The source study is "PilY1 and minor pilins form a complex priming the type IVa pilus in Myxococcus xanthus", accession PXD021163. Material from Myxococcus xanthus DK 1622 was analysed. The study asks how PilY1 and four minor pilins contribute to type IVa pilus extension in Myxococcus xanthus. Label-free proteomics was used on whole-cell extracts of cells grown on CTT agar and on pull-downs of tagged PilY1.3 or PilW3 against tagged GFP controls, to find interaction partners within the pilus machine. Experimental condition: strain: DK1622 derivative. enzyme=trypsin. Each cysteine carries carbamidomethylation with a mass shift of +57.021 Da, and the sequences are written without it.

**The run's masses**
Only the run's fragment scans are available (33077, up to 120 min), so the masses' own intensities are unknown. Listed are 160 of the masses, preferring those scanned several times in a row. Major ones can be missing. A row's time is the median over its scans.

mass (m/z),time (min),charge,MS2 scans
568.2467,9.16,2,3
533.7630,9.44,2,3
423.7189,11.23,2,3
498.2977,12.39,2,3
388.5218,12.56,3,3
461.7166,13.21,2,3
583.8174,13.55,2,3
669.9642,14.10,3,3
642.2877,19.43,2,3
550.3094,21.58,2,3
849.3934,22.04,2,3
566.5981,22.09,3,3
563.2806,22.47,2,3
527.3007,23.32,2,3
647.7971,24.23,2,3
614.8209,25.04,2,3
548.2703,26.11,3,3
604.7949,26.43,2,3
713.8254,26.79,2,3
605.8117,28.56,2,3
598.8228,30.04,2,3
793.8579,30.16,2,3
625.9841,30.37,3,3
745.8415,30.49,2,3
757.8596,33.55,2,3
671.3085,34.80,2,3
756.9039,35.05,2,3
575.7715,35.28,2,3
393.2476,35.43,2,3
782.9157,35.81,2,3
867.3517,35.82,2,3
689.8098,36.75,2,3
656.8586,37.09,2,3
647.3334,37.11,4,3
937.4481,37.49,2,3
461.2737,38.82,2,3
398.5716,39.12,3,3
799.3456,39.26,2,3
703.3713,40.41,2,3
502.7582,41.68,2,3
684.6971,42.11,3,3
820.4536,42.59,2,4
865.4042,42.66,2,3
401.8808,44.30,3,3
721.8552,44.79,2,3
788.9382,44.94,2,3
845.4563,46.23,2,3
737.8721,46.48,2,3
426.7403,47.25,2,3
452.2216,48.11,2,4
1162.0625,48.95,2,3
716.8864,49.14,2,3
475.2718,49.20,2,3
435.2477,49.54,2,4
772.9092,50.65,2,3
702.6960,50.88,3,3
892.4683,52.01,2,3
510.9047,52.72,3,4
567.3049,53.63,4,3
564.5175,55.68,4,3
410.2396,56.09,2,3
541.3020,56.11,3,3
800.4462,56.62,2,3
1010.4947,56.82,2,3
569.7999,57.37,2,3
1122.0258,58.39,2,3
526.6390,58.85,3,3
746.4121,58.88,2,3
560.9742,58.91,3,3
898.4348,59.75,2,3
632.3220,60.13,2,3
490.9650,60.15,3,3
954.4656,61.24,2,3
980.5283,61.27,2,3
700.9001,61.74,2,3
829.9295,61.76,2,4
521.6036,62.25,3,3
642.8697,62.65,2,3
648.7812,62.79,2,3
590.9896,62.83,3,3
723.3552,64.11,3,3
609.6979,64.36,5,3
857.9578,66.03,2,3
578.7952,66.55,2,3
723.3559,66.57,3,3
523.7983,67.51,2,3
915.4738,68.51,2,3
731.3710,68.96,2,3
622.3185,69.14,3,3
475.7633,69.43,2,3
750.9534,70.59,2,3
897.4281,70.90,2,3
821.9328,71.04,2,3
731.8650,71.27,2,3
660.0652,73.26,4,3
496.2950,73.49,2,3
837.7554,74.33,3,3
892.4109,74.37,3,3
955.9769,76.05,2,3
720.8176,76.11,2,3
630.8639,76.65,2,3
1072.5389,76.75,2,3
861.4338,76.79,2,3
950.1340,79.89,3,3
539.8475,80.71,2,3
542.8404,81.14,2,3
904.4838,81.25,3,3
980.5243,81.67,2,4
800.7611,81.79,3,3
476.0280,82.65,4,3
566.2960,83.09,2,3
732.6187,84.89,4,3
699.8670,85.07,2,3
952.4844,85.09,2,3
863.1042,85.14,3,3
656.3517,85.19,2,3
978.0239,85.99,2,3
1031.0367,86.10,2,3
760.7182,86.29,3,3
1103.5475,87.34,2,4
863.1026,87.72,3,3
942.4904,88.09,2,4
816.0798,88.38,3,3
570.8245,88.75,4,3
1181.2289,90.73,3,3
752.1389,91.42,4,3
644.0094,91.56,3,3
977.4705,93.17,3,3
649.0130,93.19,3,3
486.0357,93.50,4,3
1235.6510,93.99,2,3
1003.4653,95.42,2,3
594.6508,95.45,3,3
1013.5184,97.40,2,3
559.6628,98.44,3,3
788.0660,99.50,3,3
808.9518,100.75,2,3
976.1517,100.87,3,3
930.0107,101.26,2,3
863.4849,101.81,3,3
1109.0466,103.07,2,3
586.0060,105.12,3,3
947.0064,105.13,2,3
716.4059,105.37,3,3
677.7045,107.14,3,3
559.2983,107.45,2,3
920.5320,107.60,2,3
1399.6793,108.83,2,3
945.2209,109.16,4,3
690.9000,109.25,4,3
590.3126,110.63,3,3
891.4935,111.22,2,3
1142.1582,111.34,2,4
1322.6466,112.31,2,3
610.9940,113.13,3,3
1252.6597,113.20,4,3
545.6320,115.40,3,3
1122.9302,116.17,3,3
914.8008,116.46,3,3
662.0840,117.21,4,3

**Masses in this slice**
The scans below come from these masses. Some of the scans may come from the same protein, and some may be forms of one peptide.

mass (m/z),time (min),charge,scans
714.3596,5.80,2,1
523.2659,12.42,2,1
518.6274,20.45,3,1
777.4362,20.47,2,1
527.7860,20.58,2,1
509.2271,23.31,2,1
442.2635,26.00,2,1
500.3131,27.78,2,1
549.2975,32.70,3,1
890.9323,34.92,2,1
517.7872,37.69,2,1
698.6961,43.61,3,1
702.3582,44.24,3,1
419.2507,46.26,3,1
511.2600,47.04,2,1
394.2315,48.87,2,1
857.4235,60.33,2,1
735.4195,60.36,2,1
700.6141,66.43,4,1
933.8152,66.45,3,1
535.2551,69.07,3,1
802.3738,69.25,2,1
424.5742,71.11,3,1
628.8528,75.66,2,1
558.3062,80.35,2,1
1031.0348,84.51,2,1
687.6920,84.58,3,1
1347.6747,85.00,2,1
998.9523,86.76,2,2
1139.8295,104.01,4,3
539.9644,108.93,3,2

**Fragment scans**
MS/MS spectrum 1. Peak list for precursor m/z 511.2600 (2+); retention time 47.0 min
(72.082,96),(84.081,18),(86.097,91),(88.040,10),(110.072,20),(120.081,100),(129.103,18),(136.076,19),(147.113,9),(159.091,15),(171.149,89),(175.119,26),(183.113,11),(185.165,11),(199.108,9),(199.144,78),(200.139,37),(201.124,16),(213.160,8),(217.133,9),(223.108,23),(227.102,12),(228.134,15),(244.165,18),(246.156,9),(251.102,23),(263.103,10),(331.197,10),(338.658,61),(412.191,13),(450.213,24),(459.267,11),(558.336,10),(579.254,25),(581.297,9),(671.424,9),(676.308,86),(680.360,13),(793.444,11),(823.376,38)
Annotation: y1 +R = 175.12 | y4 +MSG = 450.21 | y5 +E = 579.25 | y6 +P = 676.31 | y6^2 = 338.66 | y7 +F = 823.38 | y7^2 = 412.19 | b2 +VV = 199.14 | a2 = 171.15 | internal-PE-CO = 199.11 | internal-PE = 227.10 | Imm-V = 72.08 | Imm-F = 120.08
Assignment: VVFPEMSGR [very strong, 99%]
Source protein: Rhs element Vgr family protein (MXAN_5573, Q1D0W1)

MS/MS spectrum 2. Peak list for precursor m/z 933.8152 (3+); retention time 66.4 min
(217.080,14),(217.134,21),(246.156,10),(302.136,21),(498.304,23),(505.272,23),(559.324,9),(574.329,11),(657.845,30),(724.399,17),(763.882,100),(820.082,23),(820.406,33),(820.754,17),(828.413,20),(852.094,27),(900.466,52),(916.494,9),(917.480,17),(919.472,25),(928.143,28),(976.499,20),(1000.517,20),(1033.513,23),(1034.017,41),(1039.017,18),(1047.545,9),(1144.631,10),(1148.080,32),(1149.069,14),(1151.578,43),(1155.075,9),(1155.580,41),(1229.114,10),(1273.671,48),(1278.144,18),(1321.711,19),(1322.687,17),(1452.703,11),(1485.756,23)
Annotation: y2 +AR = 246.16 | y5 +TSA = 505.27 | y11 = 1144.63 | y12 +E = 1273.67 | y14 +PD = 1485.76 | y17^2 +GTR = 900.47 | y21^2 = 1151.58 | y22^3 +R = 820.08 | b4 = 498.30 | b6 +PE = 724.40 | b8 +FE = 1000.52 | b11^2 +GTR = 657.85 | b13^2 +PD = 763.88 | b14^2 +E = 828.41 | b18^2 = 1034.02 | b20^2 +VE = 1148.08 | precursor-NH3^3 = 928.14
Assignment: VLERPEFEGTRPDELNALVETSAAR [strong, 90%]
Source protein: Co-chaperone DjlA N-terminal domain-containing protein (MXAN_5979, Q1CZQ9)

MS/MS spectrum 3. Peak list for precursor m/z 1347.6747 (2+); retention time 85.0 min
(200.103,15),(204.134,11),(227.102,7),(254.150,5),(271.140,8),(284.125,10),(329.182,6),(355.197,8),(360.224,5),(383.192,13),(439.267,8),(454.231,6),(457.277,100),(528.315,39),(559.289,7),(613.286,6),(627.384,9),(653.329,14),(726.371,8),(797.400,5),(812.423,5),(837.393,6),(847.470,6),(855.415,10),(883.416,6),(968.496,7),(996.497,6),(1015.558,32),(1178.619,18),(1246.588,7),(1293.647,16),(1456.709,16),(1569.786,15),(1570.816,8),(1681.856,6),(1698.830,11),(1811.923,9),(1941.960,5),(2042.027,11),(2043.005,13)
Annotation: y2 +GK = 204.13 | y4 +GV = 360.22 | y5 +P = 457.28 | y6 +A = 528.32 | y7 +V = 627.38 | y9 +GY = 847.47 | y11 +PA = 1015.56 | y12 +Y = 1178.62 | y13 +D = 1293.65 | y14 +Y = 1456.71 | y15 +L = 1569.79 | y16 +E = 1698.83 | y17 +L = 1811.92 | y19 +TE = 2042.03 | b2 +AQ = 200.10 | b3 +A = 271.14 | b7 = 653.33 | b9 +TE = 883.42 | b10 +L = 996.50 | internal-PE = 227.10 | internal-PGV = 254.15 | internal-PEG = 284.13 | internal-PEGV = 383.19 | internal-PAGYVA = 559.29 | internal-PEGVTE = 613.29
Assignment: AQAPEGVTELELYDYPAGYVAPGVGK [very strong, 99%]
Source protein: Rhs element Vgr family protein (MXAN_5573, Q1D0W1)

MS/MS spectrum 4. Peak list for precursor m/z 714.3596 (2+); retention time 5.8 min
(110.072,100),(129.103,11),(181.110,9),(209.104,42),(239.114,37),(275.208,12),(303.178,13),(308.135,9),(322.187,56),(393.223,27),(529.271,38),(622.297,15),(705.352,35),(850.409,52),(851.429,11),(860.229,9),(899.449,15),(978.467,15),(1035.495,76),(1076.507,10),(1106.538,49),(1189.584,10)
Annotation: y2 +QR = 303.18 | y4 +PE = 529.27 | y7 +PSH = 850.41 | y9 +GA = 978.47 | y10 +G = 1035.50 | y11 +A = 1106.54 | y12^2 +H = 622.30 | b3 +IAH = 322.19 | b4 +A = 393.22 | b10 = 899.45 | precursor-H2O^2 = 705.35 | internal-AH-CO = 181.11 | internal-AH = 209.10 | Imm-H = 110.07
Assignment: IAHAGGAPSHPEQR [very strong, 99%]
Source protein: Co-chaperone DjlA N-terminal domain-containing protein (MXAN_5979, Q1CZQ9)

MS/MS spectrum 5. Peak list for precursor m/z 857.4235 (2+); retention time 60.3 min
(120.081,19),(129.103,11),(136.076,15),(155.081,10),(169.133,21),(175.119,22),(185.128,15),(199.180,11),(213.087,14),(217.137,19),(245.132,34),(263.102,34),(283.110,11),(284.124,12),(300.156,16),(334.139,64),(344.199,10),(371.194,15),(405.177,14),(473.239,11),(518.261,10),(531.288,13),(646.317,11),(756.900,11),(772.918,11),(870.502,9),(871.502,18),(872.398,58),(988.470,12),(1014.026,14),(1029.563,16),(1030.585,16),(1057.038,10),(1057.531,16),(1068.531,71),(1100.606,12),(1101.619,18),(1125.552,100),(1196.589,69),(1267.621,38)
Annotation: y1 +R = 175.12 | y4 +ENL = 531.29 | y7 +PED = 872.40 | y10 +GPV = 1125.55 | y11 +A = 1196.59 | y12 +A = 1267.62 | b2 +FD = 263.10 | b3 +A = 334.14 | b5 +LA = 518.26 | b7 +AG = 646.32 | b11 = 1068.53 | internal-GP = 155.08 | internal-AL = 185.13 | internal-DAL = 300.16 | internal-DALA = 371.19 | Imm-F = 120.08
Assignment: FDALAAGPVPEDENLR [very strong, 99%]
Source protein: 3-deoxy-D-manno-octulosonic acid transferase (kdtA, Q1D397)

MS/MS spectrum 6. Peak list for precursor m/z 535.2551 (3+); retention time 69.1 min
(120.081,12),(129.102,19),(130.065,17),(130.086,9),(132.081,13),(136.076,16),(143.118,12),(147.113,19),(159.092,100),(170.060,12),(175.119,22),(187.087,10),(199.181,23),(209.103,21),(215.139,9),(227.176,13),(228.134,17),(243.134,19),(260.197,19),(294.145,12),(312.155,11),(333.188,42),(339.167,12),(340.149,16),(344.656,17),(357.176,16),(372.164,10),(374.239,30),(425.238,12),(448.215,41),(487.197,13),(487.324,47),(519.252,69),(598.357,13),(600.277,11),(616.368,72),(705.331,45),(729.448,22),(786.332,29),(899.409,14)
Annotation: y1 +R = 175.12 | y3 +AS = 333.19 | y4 +D = 448.22 | y5 +A = 519.25 | y6 +W = 705.33 | b2 +AH = 209.10 | b3 +Y = 372.16 | b4 +D = 487.20 | b5 +L = 600.28 | y6-NH3^2 = 344.66 | internal-LE-CO = 215.14 | internal-LE = 243.13 | Imm-Y = 136.08 | Imm-W = 159.09
Assignment: AHYDLEGLWADASR [very strong, 99%]
Source protein: Ribosomal silencing factor RsfS (rsfS, Q1DCX4)

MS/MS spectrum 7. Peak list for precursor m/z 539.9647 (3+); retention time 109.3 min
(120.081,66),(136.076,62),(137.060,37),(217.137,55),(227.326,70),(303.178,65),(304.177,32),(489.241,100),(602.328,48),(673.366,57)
Annotation: y2 +QR = 303.18 | y4 +AD = 489.24 | y5 +L = 602.33 | y6 +A = 673.37 | a2 = 217.14 | Imm-F = 120.08
Assignment: MLAFGLAAAVALADQR [strong, 90%]
Source protein: Co-chaperone DjlA N-terminal domain-containing protein (MXAN_5979, Q1CZQ9)

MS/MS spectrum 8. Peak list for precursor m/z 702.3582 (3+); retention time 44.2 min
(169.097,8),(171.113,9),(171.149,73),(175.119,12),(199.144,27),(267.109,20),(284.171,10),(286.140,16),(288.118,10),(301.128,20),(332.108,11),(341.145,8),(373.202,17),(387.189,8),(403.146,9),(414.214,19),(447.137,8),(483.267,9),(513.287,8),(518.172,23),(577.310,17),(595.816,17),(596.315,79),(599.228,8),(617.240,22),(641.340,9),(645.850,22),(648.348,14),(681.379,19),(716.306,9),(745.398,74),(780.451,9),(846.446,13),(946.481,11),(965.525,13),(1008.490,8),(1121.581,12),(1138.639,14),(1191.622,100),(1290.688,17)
Annotation: y1 +R = 175.12 | y6 = 681.38 | y7 +V = 780.45 | y9 +GQ = 965.53 | y9^2 = 483.27 | y11 +PE = 1191.62 | y11^2 = 596.32 | y12 +V = 1290.69 | y12^2 = 645.85 | b2 +VV = 199.14 | b7 = 716.31 | a2 = 171.15 | internal-AV = 171.11 | internal-DAV = 286.14 | internal-TDA = 288.12 | internal-DDT = 332.11 | internal-TDAV = 387.19 | internal-DTDA = 403.15 | internal-DDTD = 447.14
Assignment: VVDDTDAVVPEGQVGHLQAR [strong, 90%]
Source protein: Non-ribosomal peptide synthetase (MXAN_1603, Q1DBW8)
Probable co-eluting peptide: YHIVQAGDSCETPAGTFPR/3 at m/z 702.66, with b2 = 301.13 | b3 = 414.21 | y5 = 577.31 | b5 = 641.34 | y6 = 648.35 | y7 = 745.40 | y8 = 846.45

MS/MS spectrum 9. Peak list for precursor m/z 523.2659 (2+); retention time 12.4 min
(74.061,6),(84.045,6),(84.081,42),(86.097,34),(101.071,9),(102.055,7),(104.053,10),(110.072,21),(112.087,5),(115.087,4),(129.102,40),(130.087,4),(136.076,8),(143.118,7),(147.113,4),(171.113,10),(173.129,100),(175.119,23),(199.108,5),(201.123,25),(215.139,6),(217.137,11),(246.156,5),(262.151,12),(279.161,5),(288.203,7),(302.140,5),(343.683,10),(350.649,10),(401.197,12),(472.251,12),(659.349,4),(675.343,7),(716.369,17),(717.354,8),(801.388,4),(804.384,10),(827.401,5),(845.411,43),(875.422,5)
Annotation: y1 +R = 175.12 | y2 +L = 288.20 | y5 +NQE = 659.35 | y6 +G = 716.37 | y7 +E = 845.41 | b2 +TV = 201.12 | y7-H2O = 827.40 | a1 = 74.06 | a2 = 173.13 | Imm-E-H2O = 84.05 | Imm-L/I = 86.10 | Imm-Q = 101.07 | Imm-E = 102.06 | Imm-R-NH3 = 112.09
Assignment: TVEGNQELR [very strong, 99%]
Source protein: Rhs element Vgr family protein (MXAN_5573, Q1D0W1)

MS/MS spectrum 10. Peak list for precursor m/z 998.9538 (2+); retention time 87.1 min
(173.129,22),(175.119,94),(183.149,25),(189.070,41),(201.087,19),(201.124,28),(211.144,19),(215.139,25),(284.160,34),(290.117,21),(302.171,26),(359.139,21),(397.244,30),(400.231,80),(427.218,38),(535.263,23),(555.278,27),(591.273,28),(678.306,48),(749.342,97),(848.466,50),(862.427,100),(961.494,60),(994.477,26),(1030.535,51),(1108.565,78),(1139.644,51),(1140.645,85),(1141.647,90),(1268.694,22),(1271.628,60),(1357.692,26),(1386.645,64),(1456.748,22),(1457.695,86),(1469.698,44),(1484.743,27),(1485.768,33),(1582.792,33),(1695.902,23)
Annotation: y1 +R = 175.12 | y5 = 591.27 | y6 +S = 678.31 | y7 +A = 749.34 | y8 +I = 862.43 | y9 +V = 961.49 | y10 +F = 1108.57 | y11 +Y = 1271.63 | y12 +D = 1386.65 | y13 +A = 1457.70 | b2 +GM = 189.07 | b3 +T = 290.12 | b4-H2O = 359.14 | internal-AE = 201.09
Assignment: GMTSYADYFVIASAETDR [very strong, 99%]
Source protein: Ribosomal silencing factor RsfS (rsfS, Q1DCX4)

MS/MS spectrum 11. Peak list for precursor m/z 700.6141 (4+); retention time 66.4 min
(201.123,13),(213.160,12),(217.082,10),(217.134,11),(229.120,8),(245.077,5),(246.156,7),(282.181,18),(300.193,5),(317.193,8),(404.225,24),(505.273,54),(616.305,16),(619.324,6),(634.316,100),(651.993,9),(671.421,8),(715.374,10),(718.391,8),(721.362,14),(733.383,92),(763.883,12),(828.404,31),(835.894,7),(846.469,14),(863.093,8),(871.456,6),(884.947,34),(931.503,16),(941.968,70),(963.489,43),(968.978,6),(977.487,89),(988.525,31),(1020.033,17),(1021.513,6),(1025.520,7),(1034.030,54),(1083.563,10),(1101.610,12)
The same neutral mass as scan 2, in a different charge state and at about the same time. Shared peaks include that scan's b13^2, b14^2, b18^2, y2 and y5.
Annotation: y2 +AR = 246.16 | y3 +A = 317.19 | y4 +S = 404.23 | y5 +T = 505.27 | y6 +E = 634.32 | y7 +V = 733.38 | y8 +L = 846.47 | y23^3 = 863.09 | b2 +VL = 213.16 | b13^2 = 763.88 | b14^2 +E = 828.40 | b15^2 +L = 884.95 | b16^2 +N = 941.97 | b17^2 +A = 977.49 | b17^3 = 651.99 | b18^2 +L = 1034.03 | b19^2 +V = 1083.56 | y6-H2O = 616.31 | y7-H2O = 715.37 | b17-NH3^2 = 968.98 | b18-NH3^2 = 1025.52 | internal-VE-CO = 201.12 | internal-DE-CO = 217.08 | internal-VE = 229.12 | internal-DE = 245.08
Assignment: VLERPEFEGTRPDELNALVETSAAR [very strong, 99%]
Source protein: Co-chaperone DjlA N-terminal domain-containing protein (MXAN_5979, Q1CZQ9)

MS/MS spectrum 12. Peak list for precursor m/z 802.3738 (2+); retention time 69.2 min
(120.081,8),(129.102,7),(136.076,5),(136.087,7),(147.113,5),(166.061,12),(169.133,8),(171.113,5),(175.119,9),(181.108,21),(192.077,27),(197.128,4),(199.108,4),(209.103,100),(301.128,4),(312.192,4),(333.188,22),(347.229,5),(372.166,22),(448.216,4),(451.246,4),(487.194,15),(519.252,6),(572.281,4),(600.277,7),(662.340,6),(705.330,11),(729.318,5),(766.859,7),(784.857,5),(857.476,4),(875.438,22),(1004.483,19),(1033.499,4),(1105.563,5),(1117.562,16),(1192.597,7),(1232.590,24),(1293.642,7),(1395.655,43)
Same neutral mass as scan 6, at another charge and at about the same time. Recurring here: that scan's b3, b4, b5, y1, y3, y4, y5 and y6.
Annotation: y1 +R = 175.12 | y3 +AS = 333.19 | y4 +D = 448.22 | y5 +A = 519.25 | y6 +W = 705.33 | y8 +GL = 875.44 | y9 +E = 1004.48 | y10 +L = 1117.56 | y11 +D = 1232.59 | y12 +Y = 1395.66 | y13^2 +H = 766.86 | b2 +AH = 209.10 | b3 +Y = 372.17 | b4 +D = 487.19 | b5 +L = 600.28 | b6 +E = 729.32 | a2 = 181.11 | a5 = 572.28 | internal-GL = 171.11 | internal-HY = 301.13 | Imm-Y = 136.08
Assignment: AHYDLEGLWADASR [strong, 90%]
Source protein: Ribosomal silencing factor RsfS (rsfS, Q1DCX4)
Probable co-eluting peptide: FFRPNPTGDGTTEQFYTVSIK/3 at m/z 802.40, with y1 = 147.11 | y3 = 347.23 | b3 = 451.25 | b5 = 662.34 | y7 = 857.48

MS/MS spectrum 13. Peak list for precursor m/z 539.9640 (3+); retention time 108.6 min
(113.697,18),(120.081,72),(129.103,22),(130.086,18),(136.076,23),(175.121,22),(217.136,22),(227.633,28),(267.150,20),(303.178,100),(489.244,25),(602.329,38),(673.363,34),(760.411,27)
The same precursor as scan 7. Shared peaks include that scan's y2, y4, y5 and y6.
Annotation: y1 +R = 175.12 | y2 +Q = 303.18 | y4 +AD = 489.24 | y5 +L = 602.33 | y6 +A = 673.36 | a2 = 217.14 | Imm-F = 120.08
Assignment: MLAFGLAAAVALADQR [strong, 90%]
Source protein: Co-chaperone DjlA N-terminal domain-containing protein (MXAN_5979, Q1CZQ9)

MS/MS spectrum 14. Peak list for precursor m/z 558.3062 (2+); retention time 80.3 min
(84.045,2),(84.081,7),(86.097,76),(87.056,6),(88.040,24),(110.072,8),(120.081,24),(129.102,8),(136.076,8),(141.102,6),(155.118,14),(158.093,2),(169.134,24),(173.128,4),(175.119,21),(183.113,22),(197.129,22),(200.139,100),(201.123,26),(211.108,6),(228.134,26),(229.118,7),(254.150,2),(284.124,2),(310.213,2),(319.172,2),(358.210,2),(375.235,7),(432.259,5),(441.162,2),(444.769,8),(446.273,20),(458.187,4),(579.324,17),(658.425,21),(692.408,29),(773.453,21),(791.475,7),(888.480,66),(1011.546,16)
Annotation: y1 +R = 175.12 | y3 +SL = 375.24 | y4 +A = 446.27 | y6 +VL = 658.43 | y7 +D = 773.45 | y8 +D = 888.48 | b2 +NL = 228.13 | b4 +DD = 458.19 | y1-NH3 = 158.09 | y3-NH3 = 358.21 | b2-NH3 = 211.11 | b4-NH3 = 441.16 | a1 = 87.06 | a2 = 200.14 | internal-SL-CO = 173.13 | internal-SL-H2O = 183.11 | internal-SL = 201.12 | internal-LD = 229.12 | Imm-L/I = 86.10 | Imm-D = 88.04
Assignment: NLDDVLASLR [very strong, 99%]
Source protein: Co-chaperone DjlA N-terminal domain-containing protein (MXAN_5979, Q1CZQ9)

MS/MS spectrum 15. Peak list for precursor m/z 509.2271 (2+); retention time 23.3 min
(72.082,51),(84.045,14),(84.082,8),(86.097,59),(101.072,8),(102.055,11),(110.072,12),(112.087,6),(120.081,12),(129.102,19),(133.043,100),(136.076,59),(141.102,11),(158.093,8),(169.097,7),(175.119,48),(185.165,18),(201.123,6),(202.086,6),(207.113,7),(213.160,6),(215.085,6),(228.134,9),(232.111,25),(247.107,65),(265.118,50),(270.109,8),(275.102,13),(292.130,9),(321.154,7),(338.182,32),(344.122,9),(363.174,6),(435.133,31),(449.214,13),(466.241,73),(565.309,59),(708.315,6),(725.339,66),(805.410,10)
Annotation: y1 +R = 175.12 | y2 +Y = 338.18 | y3 +Q = 466.24 | y4 +V = 565.31 | y5 +C = 725.34 | y5^2 = 363.17 | y1-NH3 = 158.09 | y2-NH3 = 321.15 | y3-NH3 = 449.21 | y5-NH3 = 708.32 | b2-H2O = 275.10 | b3-H2O = 435.13 | a1 = 102.06 | a2 = 265.12 | internal-VQ = 228.13 | internal-QY = 292.13 | Imm-V = 72.08 | Imm-E-H2O = 84.05 | Imm-Q = 101.07 | Imm-R-NH3 = 112.09 | Imm-C(cam) = 133.04 | Imm-Y = 136.08
Assignment: EYCVQYR [very strong, 99%]
Source protein: Rhs element Vgr family protein (MXAN_5573, Q1D0W1)

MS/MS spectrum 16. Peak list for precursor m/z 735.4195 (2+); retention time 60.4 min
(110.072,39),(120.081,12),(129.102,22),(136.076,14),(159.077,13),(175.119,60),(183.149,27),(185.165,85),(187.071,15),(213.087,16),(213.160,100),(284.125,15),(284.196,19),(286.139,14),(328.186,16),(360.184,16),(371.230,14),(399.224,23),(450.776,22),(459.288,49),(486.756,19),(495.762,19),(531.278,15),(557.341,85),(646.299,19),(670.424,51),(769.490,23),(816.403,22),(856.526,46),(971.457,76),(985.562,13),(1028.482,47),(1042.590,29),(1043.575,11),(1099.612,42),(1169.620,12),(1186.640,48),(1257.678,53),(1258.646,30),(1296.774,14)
Annotation: y1 +R = 175.12 | y5 = 557.34 | y6 +L = 670.42 | y7 +V = 769.49 | y8 +S = 856.53 | y9 +E = 985.56 | y10 +G = 1042.59 | y11 +G = 1099.61 | y12 +S = 1186.64 | y13 +A = 1257.68 | b2 +VL = 213.16 | b3 +A = 284.20 | b4 +S = 371.23 | y12-NH3 = 1169.62 | a2 = 185.17 | internal-AS = 159.08 | internal-GE = 187.07
Assignment: VLASGGESVLPATLR [very strong, 99%]
Source protein: Non-ribosomal peptide synthetase (MXAN_1603, Q1DBW8)

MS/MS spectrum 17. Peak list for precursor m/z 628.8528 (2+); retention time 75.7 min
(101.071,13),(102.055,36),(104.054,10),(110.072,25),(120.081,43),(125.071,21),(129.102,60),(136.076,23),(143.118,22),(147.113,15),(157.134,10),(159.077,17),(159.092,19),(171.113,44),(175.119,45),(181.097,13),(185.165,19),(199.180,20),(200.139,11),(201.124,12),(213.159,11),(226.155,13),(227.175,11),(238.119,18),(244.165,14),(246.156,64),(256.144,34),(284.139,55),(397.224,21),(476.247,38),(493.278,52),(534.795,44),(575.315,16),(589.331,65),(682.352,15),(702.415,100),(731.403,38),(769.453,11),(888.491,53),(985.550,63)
Annotation: y1 +R = 175.12 | y2 +A = 246.16 | y4 +TE = 476.25 | y5 +L = 589.33 | y6 +L = 702.42 | y7 +W = 888.49 | y8 +P = 985.55 | y8^2 = 493.28 | b2 +LG = 171.11 | y9-H2O^2 = 534.80 | a2 = 143.12 | a3 = 244.17 | internal-GT = 159.08 | internal-LL-CO = 199.18 | internal-LL = 227.18 | internal-PW-CO = 256.14 | internal-PW = 284.14 | internal-PWL = 397.22 | Imm-E = 102.06 | Imm-W = 159.09
Assignment: LGTPWLLTEAR [very strong, 99%]
Source protein: Non-ribosomal peptide synthetase (MXAN_1603, Q1DBW8)

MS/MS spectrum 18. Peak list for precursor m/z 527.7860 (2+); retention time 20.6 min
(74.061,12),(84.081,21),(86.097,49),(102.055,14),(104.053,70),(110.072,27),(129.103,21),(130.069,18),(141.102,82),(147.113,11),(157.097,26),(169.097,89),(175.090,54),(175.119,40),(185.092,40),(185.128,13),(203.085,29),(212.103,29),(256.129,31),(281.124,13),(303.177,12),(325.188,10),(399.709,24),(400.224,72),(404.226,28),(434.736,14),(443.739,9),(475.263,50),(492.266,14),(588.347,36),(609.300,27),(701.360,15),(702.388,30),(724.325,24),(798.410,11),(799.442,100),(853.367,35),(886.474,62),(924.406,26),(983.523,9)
Annotation: y1 +R = 175.12 | y3 +GA = 303.18 | y4 +T = 404.23 | y5 +A = 475.26 | y6 +L = 588.35 | y7 +N = 702.39 | y8 +P = 799.44 | y8^2 = 400.22 | y9 +S = 886.47 | y9^2 = 443.74 | y10 +P = 983.52 | y10^2 = 492.27 | b2 +AP = 169.10 | b3 +S = 256.13 | y9-H2O^2 = 434.74 | a2 = 141.10 | internal-PS-CO = 157.10 | internal-PS = 185.09 | internal-LA = 185.13 | internal-PN = 212.10 | internal-PNL = 325.19 | Imm-T = 74.06 | Imm-L/I = 86.10
Assignment: APSPNLATGAR [strong, 90%]

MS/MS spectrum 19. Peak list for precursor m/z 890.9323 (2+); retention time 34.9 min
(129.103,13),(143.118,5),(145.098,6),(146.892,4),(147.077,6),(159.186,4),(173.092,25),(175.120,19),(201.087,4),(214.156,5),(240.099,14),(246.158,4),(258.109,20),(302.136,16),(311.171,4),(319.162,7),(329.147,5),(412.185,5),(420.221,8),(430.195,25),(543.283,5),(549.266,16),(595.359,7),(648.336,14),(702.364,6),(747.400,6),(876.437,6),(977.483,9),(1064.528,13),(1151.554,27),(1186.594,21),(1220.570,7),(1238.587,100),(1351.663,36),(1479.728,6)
Annotation: y1 +R = 175.12 | y2 +A = 246.16 | y4 +SS = 420.22 | y5 +E = 549.27 | y6 +V = 648.34 | y7 +V = 747.40 | y8 +E = 876.44 | y9 +T = 977.48 | y10 +S = 1064.53 | y11 +S = 1151.55 | y12 +S = 1238.59 | y13 +I = 1351.66 | y14 +Q = 1479.73 | b2 +TA = 173.09 | b3 +E = 302.14 | b4 +Q = 430.20 | b5 +I = 543.28 | y12-H2O = 1220.57 | b4-H2O = 412.19 | a2 = 145.10 | internal-AE = 201.09 | internal-EQ-H2O = 240.10 | internal-EQ = 258.11 | internal-AEQ = 329.15
Assignment: TAEQISSSTEVVESSAR [very strong, 99%]
Source protein: Methyl-accepting chemotaxis protein (MXAN_2735, Q1D8S1)

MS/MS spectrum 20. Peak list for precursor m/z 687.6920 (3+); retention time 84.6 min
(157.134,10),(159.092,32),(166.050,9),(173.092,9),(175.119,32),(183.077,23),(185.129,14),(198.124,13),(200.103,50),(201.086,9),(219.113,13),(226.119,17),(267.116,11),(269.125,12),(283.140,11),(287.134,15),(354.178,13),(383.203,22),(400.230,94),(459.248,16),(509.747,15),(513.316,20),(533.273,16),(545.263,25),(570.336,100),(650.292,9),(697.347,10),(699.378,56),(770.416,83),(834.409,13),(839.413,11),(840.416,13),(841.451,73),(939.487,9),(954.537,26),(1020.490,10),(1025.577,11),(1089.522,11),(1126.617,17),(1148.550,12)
Annotation: y1 +R = 175.12 | y3 +PQ = 400.23 | y4 +L = 513.32 | y5 +G = 570.34 | y6 +E = 699.38 | y7 +A = 770.42 | y8 +A = 841.45 | y9 +L = 954.54 | y10 +A = 1025.58 | y11 +T = 1126.62 | b2 +AQ = 200.10 | b3 +S = 287.13 | b5 +FV = 533.27 | y3-NH3 = 383.20 | b2-NH3 = 183.08 | b3-H2O = 269.13 | b11-H2O = 1089.52 | internal-AL-CO = 157.13 | internal-TA = 173.09 | internal-AL = 185.13 | internal-PQ-CO = 198.12 | internal-AE = 201.09 | internal-PQ = 226.12
Assignment: AQSFVSESVTALAAEGLPQR [very strong, 99%]
Source protein: Co-chaperone DjlA N-terminal domain-containing protein (MXAN_5979, Q1CZQ9)

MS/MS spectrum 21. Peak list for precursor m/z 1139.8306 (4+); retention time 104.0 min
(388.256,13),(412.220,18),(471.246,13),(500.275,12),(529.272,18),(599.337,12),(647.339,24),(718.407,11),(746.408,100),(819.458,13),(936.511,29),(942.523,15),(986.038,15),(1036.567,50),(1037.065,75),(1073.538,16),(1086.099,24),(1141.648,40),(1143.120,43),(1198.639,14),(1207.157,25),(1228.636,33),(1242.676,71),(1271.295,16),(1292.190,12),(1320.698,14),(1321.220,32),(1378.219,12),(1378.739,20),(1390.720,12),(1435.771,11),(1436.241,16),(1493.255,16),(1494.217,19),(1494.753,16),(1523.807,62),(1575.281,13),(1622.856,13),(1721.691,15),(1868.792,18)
Annotation: y4 = 388.26 | y10 = 1073.54 | y17^2 = 936.51 | y18^2 +V = 986.04 | y19^2 +T = 1036.57 | y20^2 +V = 1086.10 | y21^2 +N = 1143.12 | y22^2 +Q = 1207.16 | y23^2 +A = 1242.68 | y24^2 +V = 1292.19 | y25^2 +G = 1320.70 | y26^2 +D = 1378.22 | y28^2 +DD = 1493.26 | b5 = 647.34 | b6 +V = 746.41 | b8 +PV = 942.52 | y5-NH3 = 500.28 | y22-NH3^2 = 1198.64 | b11-NH3 = 1228.64 | b12-H2O = 1390.72 | a6 = 718.41 | internal-EEIV = 471.25 | y19^2+i = 1037.07
Assignment: FKEEIVPVTTTYYDDDGVAQNVTVTVDTILRPETTQEGLAK [strong, 90%]

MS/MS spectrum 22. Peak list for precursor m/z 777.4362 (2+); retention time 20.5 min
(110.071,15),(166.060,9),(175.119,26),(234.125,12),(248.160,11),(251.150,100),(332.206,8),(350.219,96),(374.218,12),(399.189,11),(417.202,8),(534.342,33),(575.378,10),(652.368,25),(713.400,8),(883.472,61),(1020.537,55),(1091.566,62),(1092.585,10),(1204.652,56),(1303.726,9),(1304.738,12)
Annotation: y1 +R = 175.12 | y3 +AQ = 374.22 | y8 = 883.47 | y9 +H = 1020.54 | y10 +A = 1091.57 | y11 +L = 1204.65 | y12 +V = 1303.73 | y12^2 = 652.37 | b2 +LH = 251.15 | b3 +V = 350.22 | b5 +LA = 534.34 | b3-H2O = 332.21 | Imm-H = 110.07 | y12+i = 1304.74
Assignment: LHVLAHGLTTHAQR [very strong, 99%]
Source protein: Co-chaperone DjlA N-terminal domain-containing protein (MXAN_5979, Q1CZQ9)

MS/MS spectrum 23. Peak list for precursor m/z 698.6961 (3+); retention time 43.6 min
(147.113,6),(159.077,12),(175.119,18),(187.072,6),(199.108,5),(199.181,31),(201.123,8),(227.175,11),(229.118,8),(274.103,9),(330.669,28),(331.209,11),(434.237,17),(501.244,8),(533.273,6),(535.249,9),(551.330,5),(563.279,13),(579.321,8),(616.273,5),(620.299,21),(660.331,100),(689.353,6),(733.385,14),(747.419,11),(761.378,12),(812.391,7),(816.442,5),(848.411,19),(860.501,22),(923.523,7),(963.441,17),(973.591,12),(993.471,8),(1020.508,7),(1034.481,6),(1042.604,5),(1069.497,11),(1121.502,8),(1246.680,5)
Annotation: y1 +R = 175.12 | y4 +STA = 434.24 | y5 +E = 563.28 | y6 +P = 660.33 | y6^2 = 330.67 | y7 +T = 761.38 | y8 +S = 848.41 | y9 +D = 963.44 | y10 +A = 1034.48 | y11 +S = 1121.50 | b2 +LI = 227.18 | b5 +SQH = 579.32 | b7 +PA = 747.42 | b8 +L = 860.50 | b9 +L = 973.59 | b12 +SAD = 1246.68 | b10-H2O = 1042.60 | a2 = 199.18 | a5 = 551.33 | internal-SA = 159.08 | internal-AD = 187.07 | internal-TP = 199.11 | internal-IS = 201.12 | internal-SAD = 274.10
Assignment: LISQHPALLSADSTPESTAR [very strong, 99%]
Source protein: Methyl-accepting chemotaxis protein (MXAN_2735, Q1D8S1)

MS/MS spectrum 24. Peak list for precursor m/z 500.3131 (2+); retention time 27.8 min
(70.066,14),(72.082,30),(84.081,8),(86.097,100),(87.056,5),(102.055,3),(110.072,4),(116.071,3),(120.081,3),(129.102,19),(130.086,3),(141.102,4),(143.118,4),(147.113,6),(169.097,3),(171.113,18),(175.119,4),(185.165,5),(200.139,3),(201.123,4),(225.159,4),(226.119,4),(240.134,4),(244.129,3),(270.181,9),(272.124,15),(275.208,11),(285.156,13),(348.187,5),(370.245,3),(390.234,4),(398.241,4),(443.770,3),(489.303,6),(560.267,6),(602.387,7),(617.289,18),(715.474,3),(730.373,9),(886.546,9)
Annotation: y1 +K = 147.11 | y2 +K = 275.21 | y3 +D = 390.23 | y4 +V = 489.30 | y5 +L = 602.39 | y6 +L = 715.47 | y8^2 +GN = 443.77 | b2 +IG = 171.11 | b3 +N = 285.16 | b4 +L = 398.24 | y1-H2O = 129.10 | y1-NH3 = 130.09 | a2 = 143.12 | a4 = 370.25 | internal-DK = 244.13 | Imm-V = 72.08 | Imm-K-NH3 = 84.08 | Imm-L/I = 86.10 | Imm-N = 87.06
Assignment: IGNLLVDKK [very strong, 99%]
Source protein: Ribosomal silencing factor RsfS (rsfS, Q1DCX4)

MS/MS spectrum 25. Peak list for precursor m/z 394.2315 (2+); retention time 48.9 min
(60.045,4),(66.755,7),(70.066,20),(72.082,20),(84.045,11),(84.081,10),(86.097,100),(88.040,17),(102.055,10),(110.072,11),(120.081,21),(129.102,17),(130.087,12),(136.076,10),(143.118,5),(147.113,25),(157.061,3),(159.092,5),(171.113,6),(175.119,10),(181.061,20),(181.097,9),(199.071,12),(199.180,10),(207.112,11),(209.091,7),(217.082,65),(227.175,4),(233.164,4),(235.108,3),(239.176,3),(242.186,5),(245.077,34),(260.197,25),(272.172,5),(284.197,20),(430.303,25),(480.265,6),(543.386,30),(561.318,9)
Annotation: y1 +K = 147.11 | y2 +L = 260.20 | y4 +GL = 430.30 | y5 +L = 543.39 | b2 +DE = 245.08 | y1-H2O = 129.10 | y1-NH3 = 130.09 | y2-H2O = 242.19 | a1 = 88.04 | a2 = 217.08 | internal-LG-CO = 143.12 | internal-LG = 171.11 | internal-LL-CO = 199.18 | internal-LL = 227.18 | internal-LGL = 284.20 | Imm-E-H2O = 84.05 | Imm-K-NH3 = 84.08 | Imm-L/I = 86.10 | Imm-E = 102.06
Assignment: DELGLLK [very strong, 99%]
Source protein: Co-chaperone DjlA N-terminal domain-containing protein (MXAN_5979, Q1CZQ9)

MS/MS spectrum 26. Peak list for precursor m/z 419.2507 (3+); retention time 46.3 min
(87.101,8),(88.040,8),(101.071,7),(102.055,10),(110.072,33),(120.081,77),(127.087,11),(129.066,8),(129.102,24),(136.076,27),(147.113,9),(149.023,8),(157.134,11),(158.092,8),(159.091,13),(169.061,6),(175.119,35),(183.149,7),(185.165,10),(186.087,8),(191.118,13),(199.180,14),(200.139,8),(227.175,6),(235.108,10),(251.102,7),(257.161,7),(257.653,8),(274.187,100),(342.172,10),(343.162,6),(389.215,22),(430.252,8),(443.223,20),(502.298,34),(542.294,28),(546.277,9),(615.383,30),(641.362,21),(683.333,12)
Annotation: y1 +R = 175.12 | y2 +V = 274.19 | y3 +D = 389.22 | y4 +L = 502.30 | y5 +I = 615.38 | b2 +KA = 200.14 | b4 +QD = 443.22 | b5 +V = 542.29 | b6 +V = 641.36 | y1-NH3 = 158.09 | y2-NH3 = 257.16 | internal-IL-CO = 199.18 | internal-IL = 227.18 | internal-QDV = 343.16 | Imm-D = 88.04 | Imm-Q = 101.07
Assignment: KAQDVVILDVR [very strong, 99%]
Source protein: Ribosomal silencing factor RsfS (rsfS, Q1DCX4)

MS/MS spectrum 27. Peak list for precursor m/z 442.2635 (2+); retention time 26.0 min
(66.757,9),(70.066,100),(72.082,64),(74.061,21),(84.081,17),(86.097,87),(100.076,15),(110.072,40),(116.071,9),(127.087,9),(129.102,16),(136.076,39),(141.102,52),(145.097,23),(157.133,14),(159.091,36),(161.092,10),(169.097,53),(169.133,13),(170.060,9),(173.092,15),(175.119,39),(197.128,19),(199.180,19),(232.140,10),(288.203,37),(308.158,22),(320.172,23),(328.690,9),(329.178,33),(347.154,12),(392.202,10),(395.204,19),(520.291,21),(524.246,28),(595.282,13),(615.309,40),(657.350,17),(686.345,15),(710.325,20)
Annotation: y1 +R = 175.12 | y2 +L = 288.20 | y4 +TM = 520.29 | y5 +H = 657.35 | y5^2 = 329.18 | y5-H2O^2 = 320.17 | a2 = 199.18 | Imm-T = 74.06 | Imm-L/I = 86.10 | Imm-H = 110.07
Assignment: ILHTMLR [very strong, 98%]
Source protein: lactoylglutathione lyase (gloA, Q1DF23)

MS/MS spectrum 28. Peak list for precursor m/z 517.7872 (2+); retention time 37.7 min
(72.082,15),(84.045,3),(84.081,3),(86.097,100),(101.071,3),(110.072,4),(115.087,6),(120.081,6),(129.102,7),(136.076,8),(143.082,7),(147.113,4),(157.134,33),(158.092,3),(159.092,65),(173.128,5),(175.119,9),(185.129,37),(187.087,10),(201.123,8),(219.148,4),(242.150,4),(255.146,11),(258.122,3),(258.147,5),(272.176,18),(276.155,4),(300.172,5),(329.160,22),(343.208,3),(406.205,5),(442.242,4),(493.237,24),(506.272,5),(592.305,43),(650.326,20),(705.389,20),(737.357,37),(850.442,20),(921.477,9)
Annotation: y1 +R = 175.12 | y3 +AP = 343.21 | y4 +Y = 506.27 | y6 +GS = 650.33 | y7 +S = 737.36 | y8 +L = 850.44 | y9 +A = 921.48 | b2 +LA = 185.13 | y1-NH3 = 158.09 | y2-NH3 = 255.15 | a2 = 157.13 | internal-LS-CO = 173.13 | internal-LS = 201.12 | internal-LSG = 258.15 | Imm-L/I = 86.10 | Imm-Y = 136.08
Assignment: LALSGSYAPR [very strong, 99%]
Source protein: Rhs element Vgr family protein (MXAN_5573, Q1D0W1)

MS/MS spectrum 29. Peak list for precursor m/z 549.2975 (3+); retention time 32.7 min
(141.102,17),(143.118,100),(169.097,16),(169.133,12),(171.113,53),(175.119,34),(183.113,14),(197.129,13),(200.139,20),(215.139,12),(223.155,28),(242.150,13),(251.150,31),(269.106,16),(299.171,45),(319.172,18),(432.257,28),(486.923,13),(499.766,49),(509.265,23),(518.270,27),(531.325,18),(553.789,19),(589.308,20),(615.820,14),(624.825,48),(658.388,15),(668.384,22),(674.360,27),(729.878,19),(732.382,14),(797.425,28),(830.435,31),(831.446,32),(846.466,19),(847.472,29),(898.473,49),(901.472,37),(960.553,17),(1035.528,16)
Annotation: y1 +R = 175.12 | y3 +GS = 319.17 | y4 +L = 432.26 | y5 +V = 531.33 | y6 +H = 668.38 | y7 +E = 797.43 | y8 +T = 898.47 | y9 +H = 1035.53 | y9^2 = 518.27 | y10^2 +A = 553.79 | y11^2 +A = 589.31 | y12^2 +A = 624.83 | y13^2 +V = 674.36 | b2 +GL = 171.11 | b3 +Q = 299.17 | y9-H2O^2 = 509.27 | y12-H2O^2 = 615.82 | y14-NH3^2 = 729.88 | b9-H2O = 831.45 | a2 = 143.12 | internal-LQ = 242.15
Assignment: GLQVAAAHTEHVLGSR [very strong, 99%]
Source protein: Rhs element Vgr family protein (MXAN_5573, Q1D0W1)

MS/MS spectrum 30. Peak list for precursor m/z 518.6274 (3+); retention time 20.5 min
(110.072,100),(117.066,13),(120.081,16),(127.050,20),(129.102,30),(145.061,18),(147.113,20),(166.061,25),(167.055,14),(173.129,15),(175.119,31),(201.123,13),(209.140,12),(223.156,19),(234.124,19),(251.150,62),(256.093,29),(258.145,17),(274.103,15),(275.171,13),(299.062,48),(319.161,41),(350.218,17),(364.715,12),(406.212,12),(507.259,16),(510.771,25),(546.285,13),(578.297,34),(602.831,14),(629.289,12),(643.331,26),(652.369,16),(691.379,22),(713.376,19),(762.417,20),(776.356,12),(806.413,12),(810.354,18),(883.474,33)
The same neutral mass as scan 22, in a different charge state and at about the same time. Shared peaks include scan 22's b2, b3, y1, y8 and y12^2.
Annotation: y1 +R = 175.12 | y6 = 713.38 | y8 +GL = 883.47 | y9^2 +H = 510.77 | y10^2 +A = 546.29 | y11^2 +L = 602.83 | y12^2 +V = 652.37 | b2 +LH = 251.15 | b3 +V = 350.22 | b7^2 = 364.72 | a2 = 223.16 | Imm-H = 110.07
Assignment: LHVLAHGLTTHAQR [very strong, 99%]
Source protein: Co-chaperone DjlA N-terminal domain-containing protein (MXAN_5979, Q1CZQ9)

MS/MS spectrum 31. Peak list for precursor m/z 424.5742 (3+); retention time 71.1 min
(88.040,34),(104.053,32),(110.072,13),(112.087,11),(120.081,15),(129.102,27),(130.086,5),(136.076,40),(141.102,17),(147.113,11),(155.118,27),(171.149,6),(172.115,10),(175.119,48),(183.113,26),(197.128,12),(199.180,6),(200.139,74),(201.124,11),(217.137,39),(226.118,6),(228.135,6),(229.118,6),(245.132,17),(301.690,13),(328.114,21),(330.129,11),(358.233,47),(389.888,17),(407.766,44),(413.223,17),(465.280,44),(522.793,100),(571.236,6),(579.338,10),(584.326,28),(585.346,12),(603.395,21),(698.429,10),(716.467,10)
Annotation: y1 +R = 175.12 | y5^2 = 301.69 | y6^2 +L = 358.23 | y7^2 +V = 407.77 | y8^2 +D = 465.28 | y9^2 +D = 522.79 | y10^2 +L = 579.34 | b2 +NL = 228.14 | y5-NH3 = 585.35 | y6-NH3 = 698.43 | a2 = 200.14 | internal-SL-H2O = 183.11 | internal-SL = 201.12 | internal-LD = 229.12 | internal-DDV = 330.13 | Imm-D = 88.04 | Imm-R-NH3 = 112.09
Assignment: NLDDVLASLRR [very strong, 99%]
Source protein: Co-chaperone DjlA N-terminal domain-containing protein (MXAN_5979, Q1CZQ9)

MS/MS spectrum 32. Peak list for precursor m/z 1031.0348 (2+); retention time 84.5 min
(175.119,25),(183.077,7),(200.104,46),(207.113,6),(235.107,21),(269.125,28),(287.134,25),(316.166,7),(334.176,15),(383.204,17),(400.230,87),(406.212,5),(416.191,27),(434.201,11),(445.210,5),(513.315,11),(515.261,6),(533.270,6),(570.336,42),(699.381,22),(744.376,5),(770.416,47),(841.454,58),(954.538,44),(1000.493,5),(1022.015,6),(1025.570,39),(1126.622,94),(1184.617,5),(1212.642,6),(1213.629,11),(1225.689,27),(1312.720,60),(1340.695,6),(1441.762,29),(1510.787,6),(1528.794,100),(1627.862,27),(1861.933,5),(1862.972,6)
Same neutral mass as scan 20, at another charge and at about the same time. Recurring here: scan 20's y4, y5, y6, y7, y8, y9, y10 and y11.
Annotation: y1 +R = 175.12 | y3 +PQ = 400.23 | y4 +L = 513.32 | y5 +G = 570.34 | y6 +E = 699.38 | y7 +A = 770.42 | y8 +A = 841.45 | y9 +L = 954.54 | y10 +A = 1025.57 | y11 +T = 1126.62 | y12 +V = 1225.69 | y13 +S = 1312.72 | y14 +E = 1441.76 | y15 +S = 1528.79 | y16 +V = 1627.86 | b2 +AQ = 200.10 | b3 +S = 287.13 | b4 +F = 434.20 | b5 +V = 533.27 | y3-NH3 = 383.20 | y15-H2O = 1510.79 | b2-NH3 = 183.08 | b3-H2O = 269.13 | b4-H2O = 416.19 | b5-H2O = 515.26 | internal-SF-CO = 207.11 | internal-SF = 235.11 | internal-SFV-H2O = 316.17 | internal-SFV = 334.18
Assignment: AQSFVSESVTALAAEGLPQR [very strong, 99%]
Source protein: Co-chaperone DjlA N-terminal domain-containing protein (MXAN_5979, Q1CZQ9)

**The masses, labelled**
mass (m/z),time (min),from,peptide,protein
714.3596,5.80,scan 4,IAHAGGAPSHPEQR,Co-chaperone DjlA N-terminal domain-containing protein (Q1CZQ9)
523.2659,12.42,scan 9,TVEGNQELR,Rhs element Vgr family protein (Q1D0W1)
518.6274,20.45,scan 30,LHVLAHGLTTHAQR,Co-chaperone DjlA N-terminal domain-containing protein (Q1CZQ9)
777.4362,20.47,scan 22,LHVLAHGLTTHAQR,Co-chaperone DjlA N-terminal domain-containing protein (Q1CZQ9)
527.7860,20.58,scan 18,APSPNLATGAR,-
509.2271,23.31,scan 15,EYCVQYR,Rhs element Vgr family protein (Q1D0W1)
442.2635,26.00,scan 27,ILHTMLR,gloA
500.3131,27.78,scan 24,IGNLLVDKK,rsfS
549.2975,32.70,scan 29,GLQVAAAHTEHVLGSR,Rhs element Vgr family protein (Q1D0W1)
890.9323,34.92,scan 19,TAEQISSSTEVVESSAR,Methyl-accepting chemotaxis protein (Q1D8S1)
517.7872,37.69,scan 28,LALSGSYAPR,Rhs element Vgr family protein (Q1D0W1)
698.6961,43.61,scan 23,LISQHPALLSADSTPESTAR,Methyl-accepting chemotaxis protein (Q1D8S1)
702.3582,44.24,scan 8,VVDDTDAVVPEGQVGHLQAR,Non-ribosomal peptide synthetase (Q1DBW8)
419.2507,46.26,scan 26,KAQDVVILDVR,rsfS
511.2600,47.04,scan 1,VVFPEMSGR,Rhs element Vgr family protein (Q1D0W1)
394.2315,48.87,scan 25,DELGLLK,Co-chaperone DjlA N-terminal domain-containing protein (Q1CZQ9)
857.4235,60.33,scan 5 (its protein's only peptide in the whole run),FDALAAGPVPEDENLR,kdtA (rests on one peptide)
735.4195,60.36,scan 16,VLASGGESVLPATLR,Non-ribosomal peptide synthetase (Q1DBW8)
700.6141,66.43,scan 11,VLERPEFEGTRPDELNALVETSAAR,Co-chaperone DjlA N-terminal domain-containing protein (Q1CZQ9)
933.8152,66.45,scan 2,VLERPEFEGTRPDELNALVETSAAR,Co-chaperone DjlA N-terminal domain-containing protein (Q1CZQ9)
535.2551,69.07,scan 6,AHYDLEGLWADASR,rsfS
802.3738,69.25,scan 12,AHYDLEGLWADASR,rsfS
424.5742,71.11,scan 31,NLDDVLASLRR,Co-chaperone DjlA N-terminal domain-containing protein (Q1CZQ9)
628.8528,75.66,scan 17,LGTPWLLTEAR,Non-ribosomal peptide synthetase (Q1DBW8)
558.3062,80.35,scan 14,NLDDVLASLR,Co-chaperone DjlA N-terminal domain-containing protein (Q1CZQ9)
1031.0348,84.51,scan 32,AQSFVSESVTALAAEGLPQR,Co-chaperone DjlA N-terminal domain-containing protein (Q1CZQ9)
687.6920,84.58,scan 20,AQSFVSESVTALAAEGLPQR,Co-chaperone DjlA N-terminal domain-containing protein (Q1CZQ9)
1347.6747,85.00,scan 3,AQAPEGVTELELYDYPAGYVAPGVGK,Rhs element Vgr family protein (Q1D0W1)
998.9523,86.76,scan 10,GMTSYADYFVIASAETDR,rsfS
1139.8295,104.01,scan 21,FKEEIVPVTTTYYDDDGVAQNVTVTVDTILRPETTQEGLAK,-
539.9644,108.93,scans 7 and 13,MLAFGLAAAVALADQR,Co-chaperone DjlA N-terminal domain-containing protein (Q1CZQ9)

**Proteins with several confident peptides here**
- Scans 1, 3, 9, 15, 28 and 29: 6 peptides of Rhs element Vgr family protein (MXAN_5573, Q1D0W1). These scans cover residues 136-152, 247-272, 532-540, 626-641 and 820-828 of its 833 residues.
- Scans 2, 4, 7, 11, 13, 14, 20, 22, 25, 30, 31 and 32: 8 peptides of Co-chaperone DjlA N-terminal domain-containing protein (MXAN_5979, Q1CZQ9). These scans cover residues 43-67, 73-83, 92-107, 111-117, 195-228 and 238-251 of its 274 residues.
- Scans 6, 10, 12, 24 and 26: 4 peptides of Ribosomal silencing factor RsfS (rsfS, Q1DCX4). These scans cover residues 16-52 and 104-117 of its 121 residues.
- Scans 8, 16 and 17: 3 peptides of Non-ribosomal peptide synthetase (MXAN_1603, Q1DBW8). These scans cover residues 142-152, 310-324 and 381-400 of its 1237 residues.
- Scans 19 and 23: 2 peptides of Methyl-accepting chemotaxis protein (MXAN_2735, Q1D8S1). These scans cover residues 55-74 and 290-306 of its 523 residues.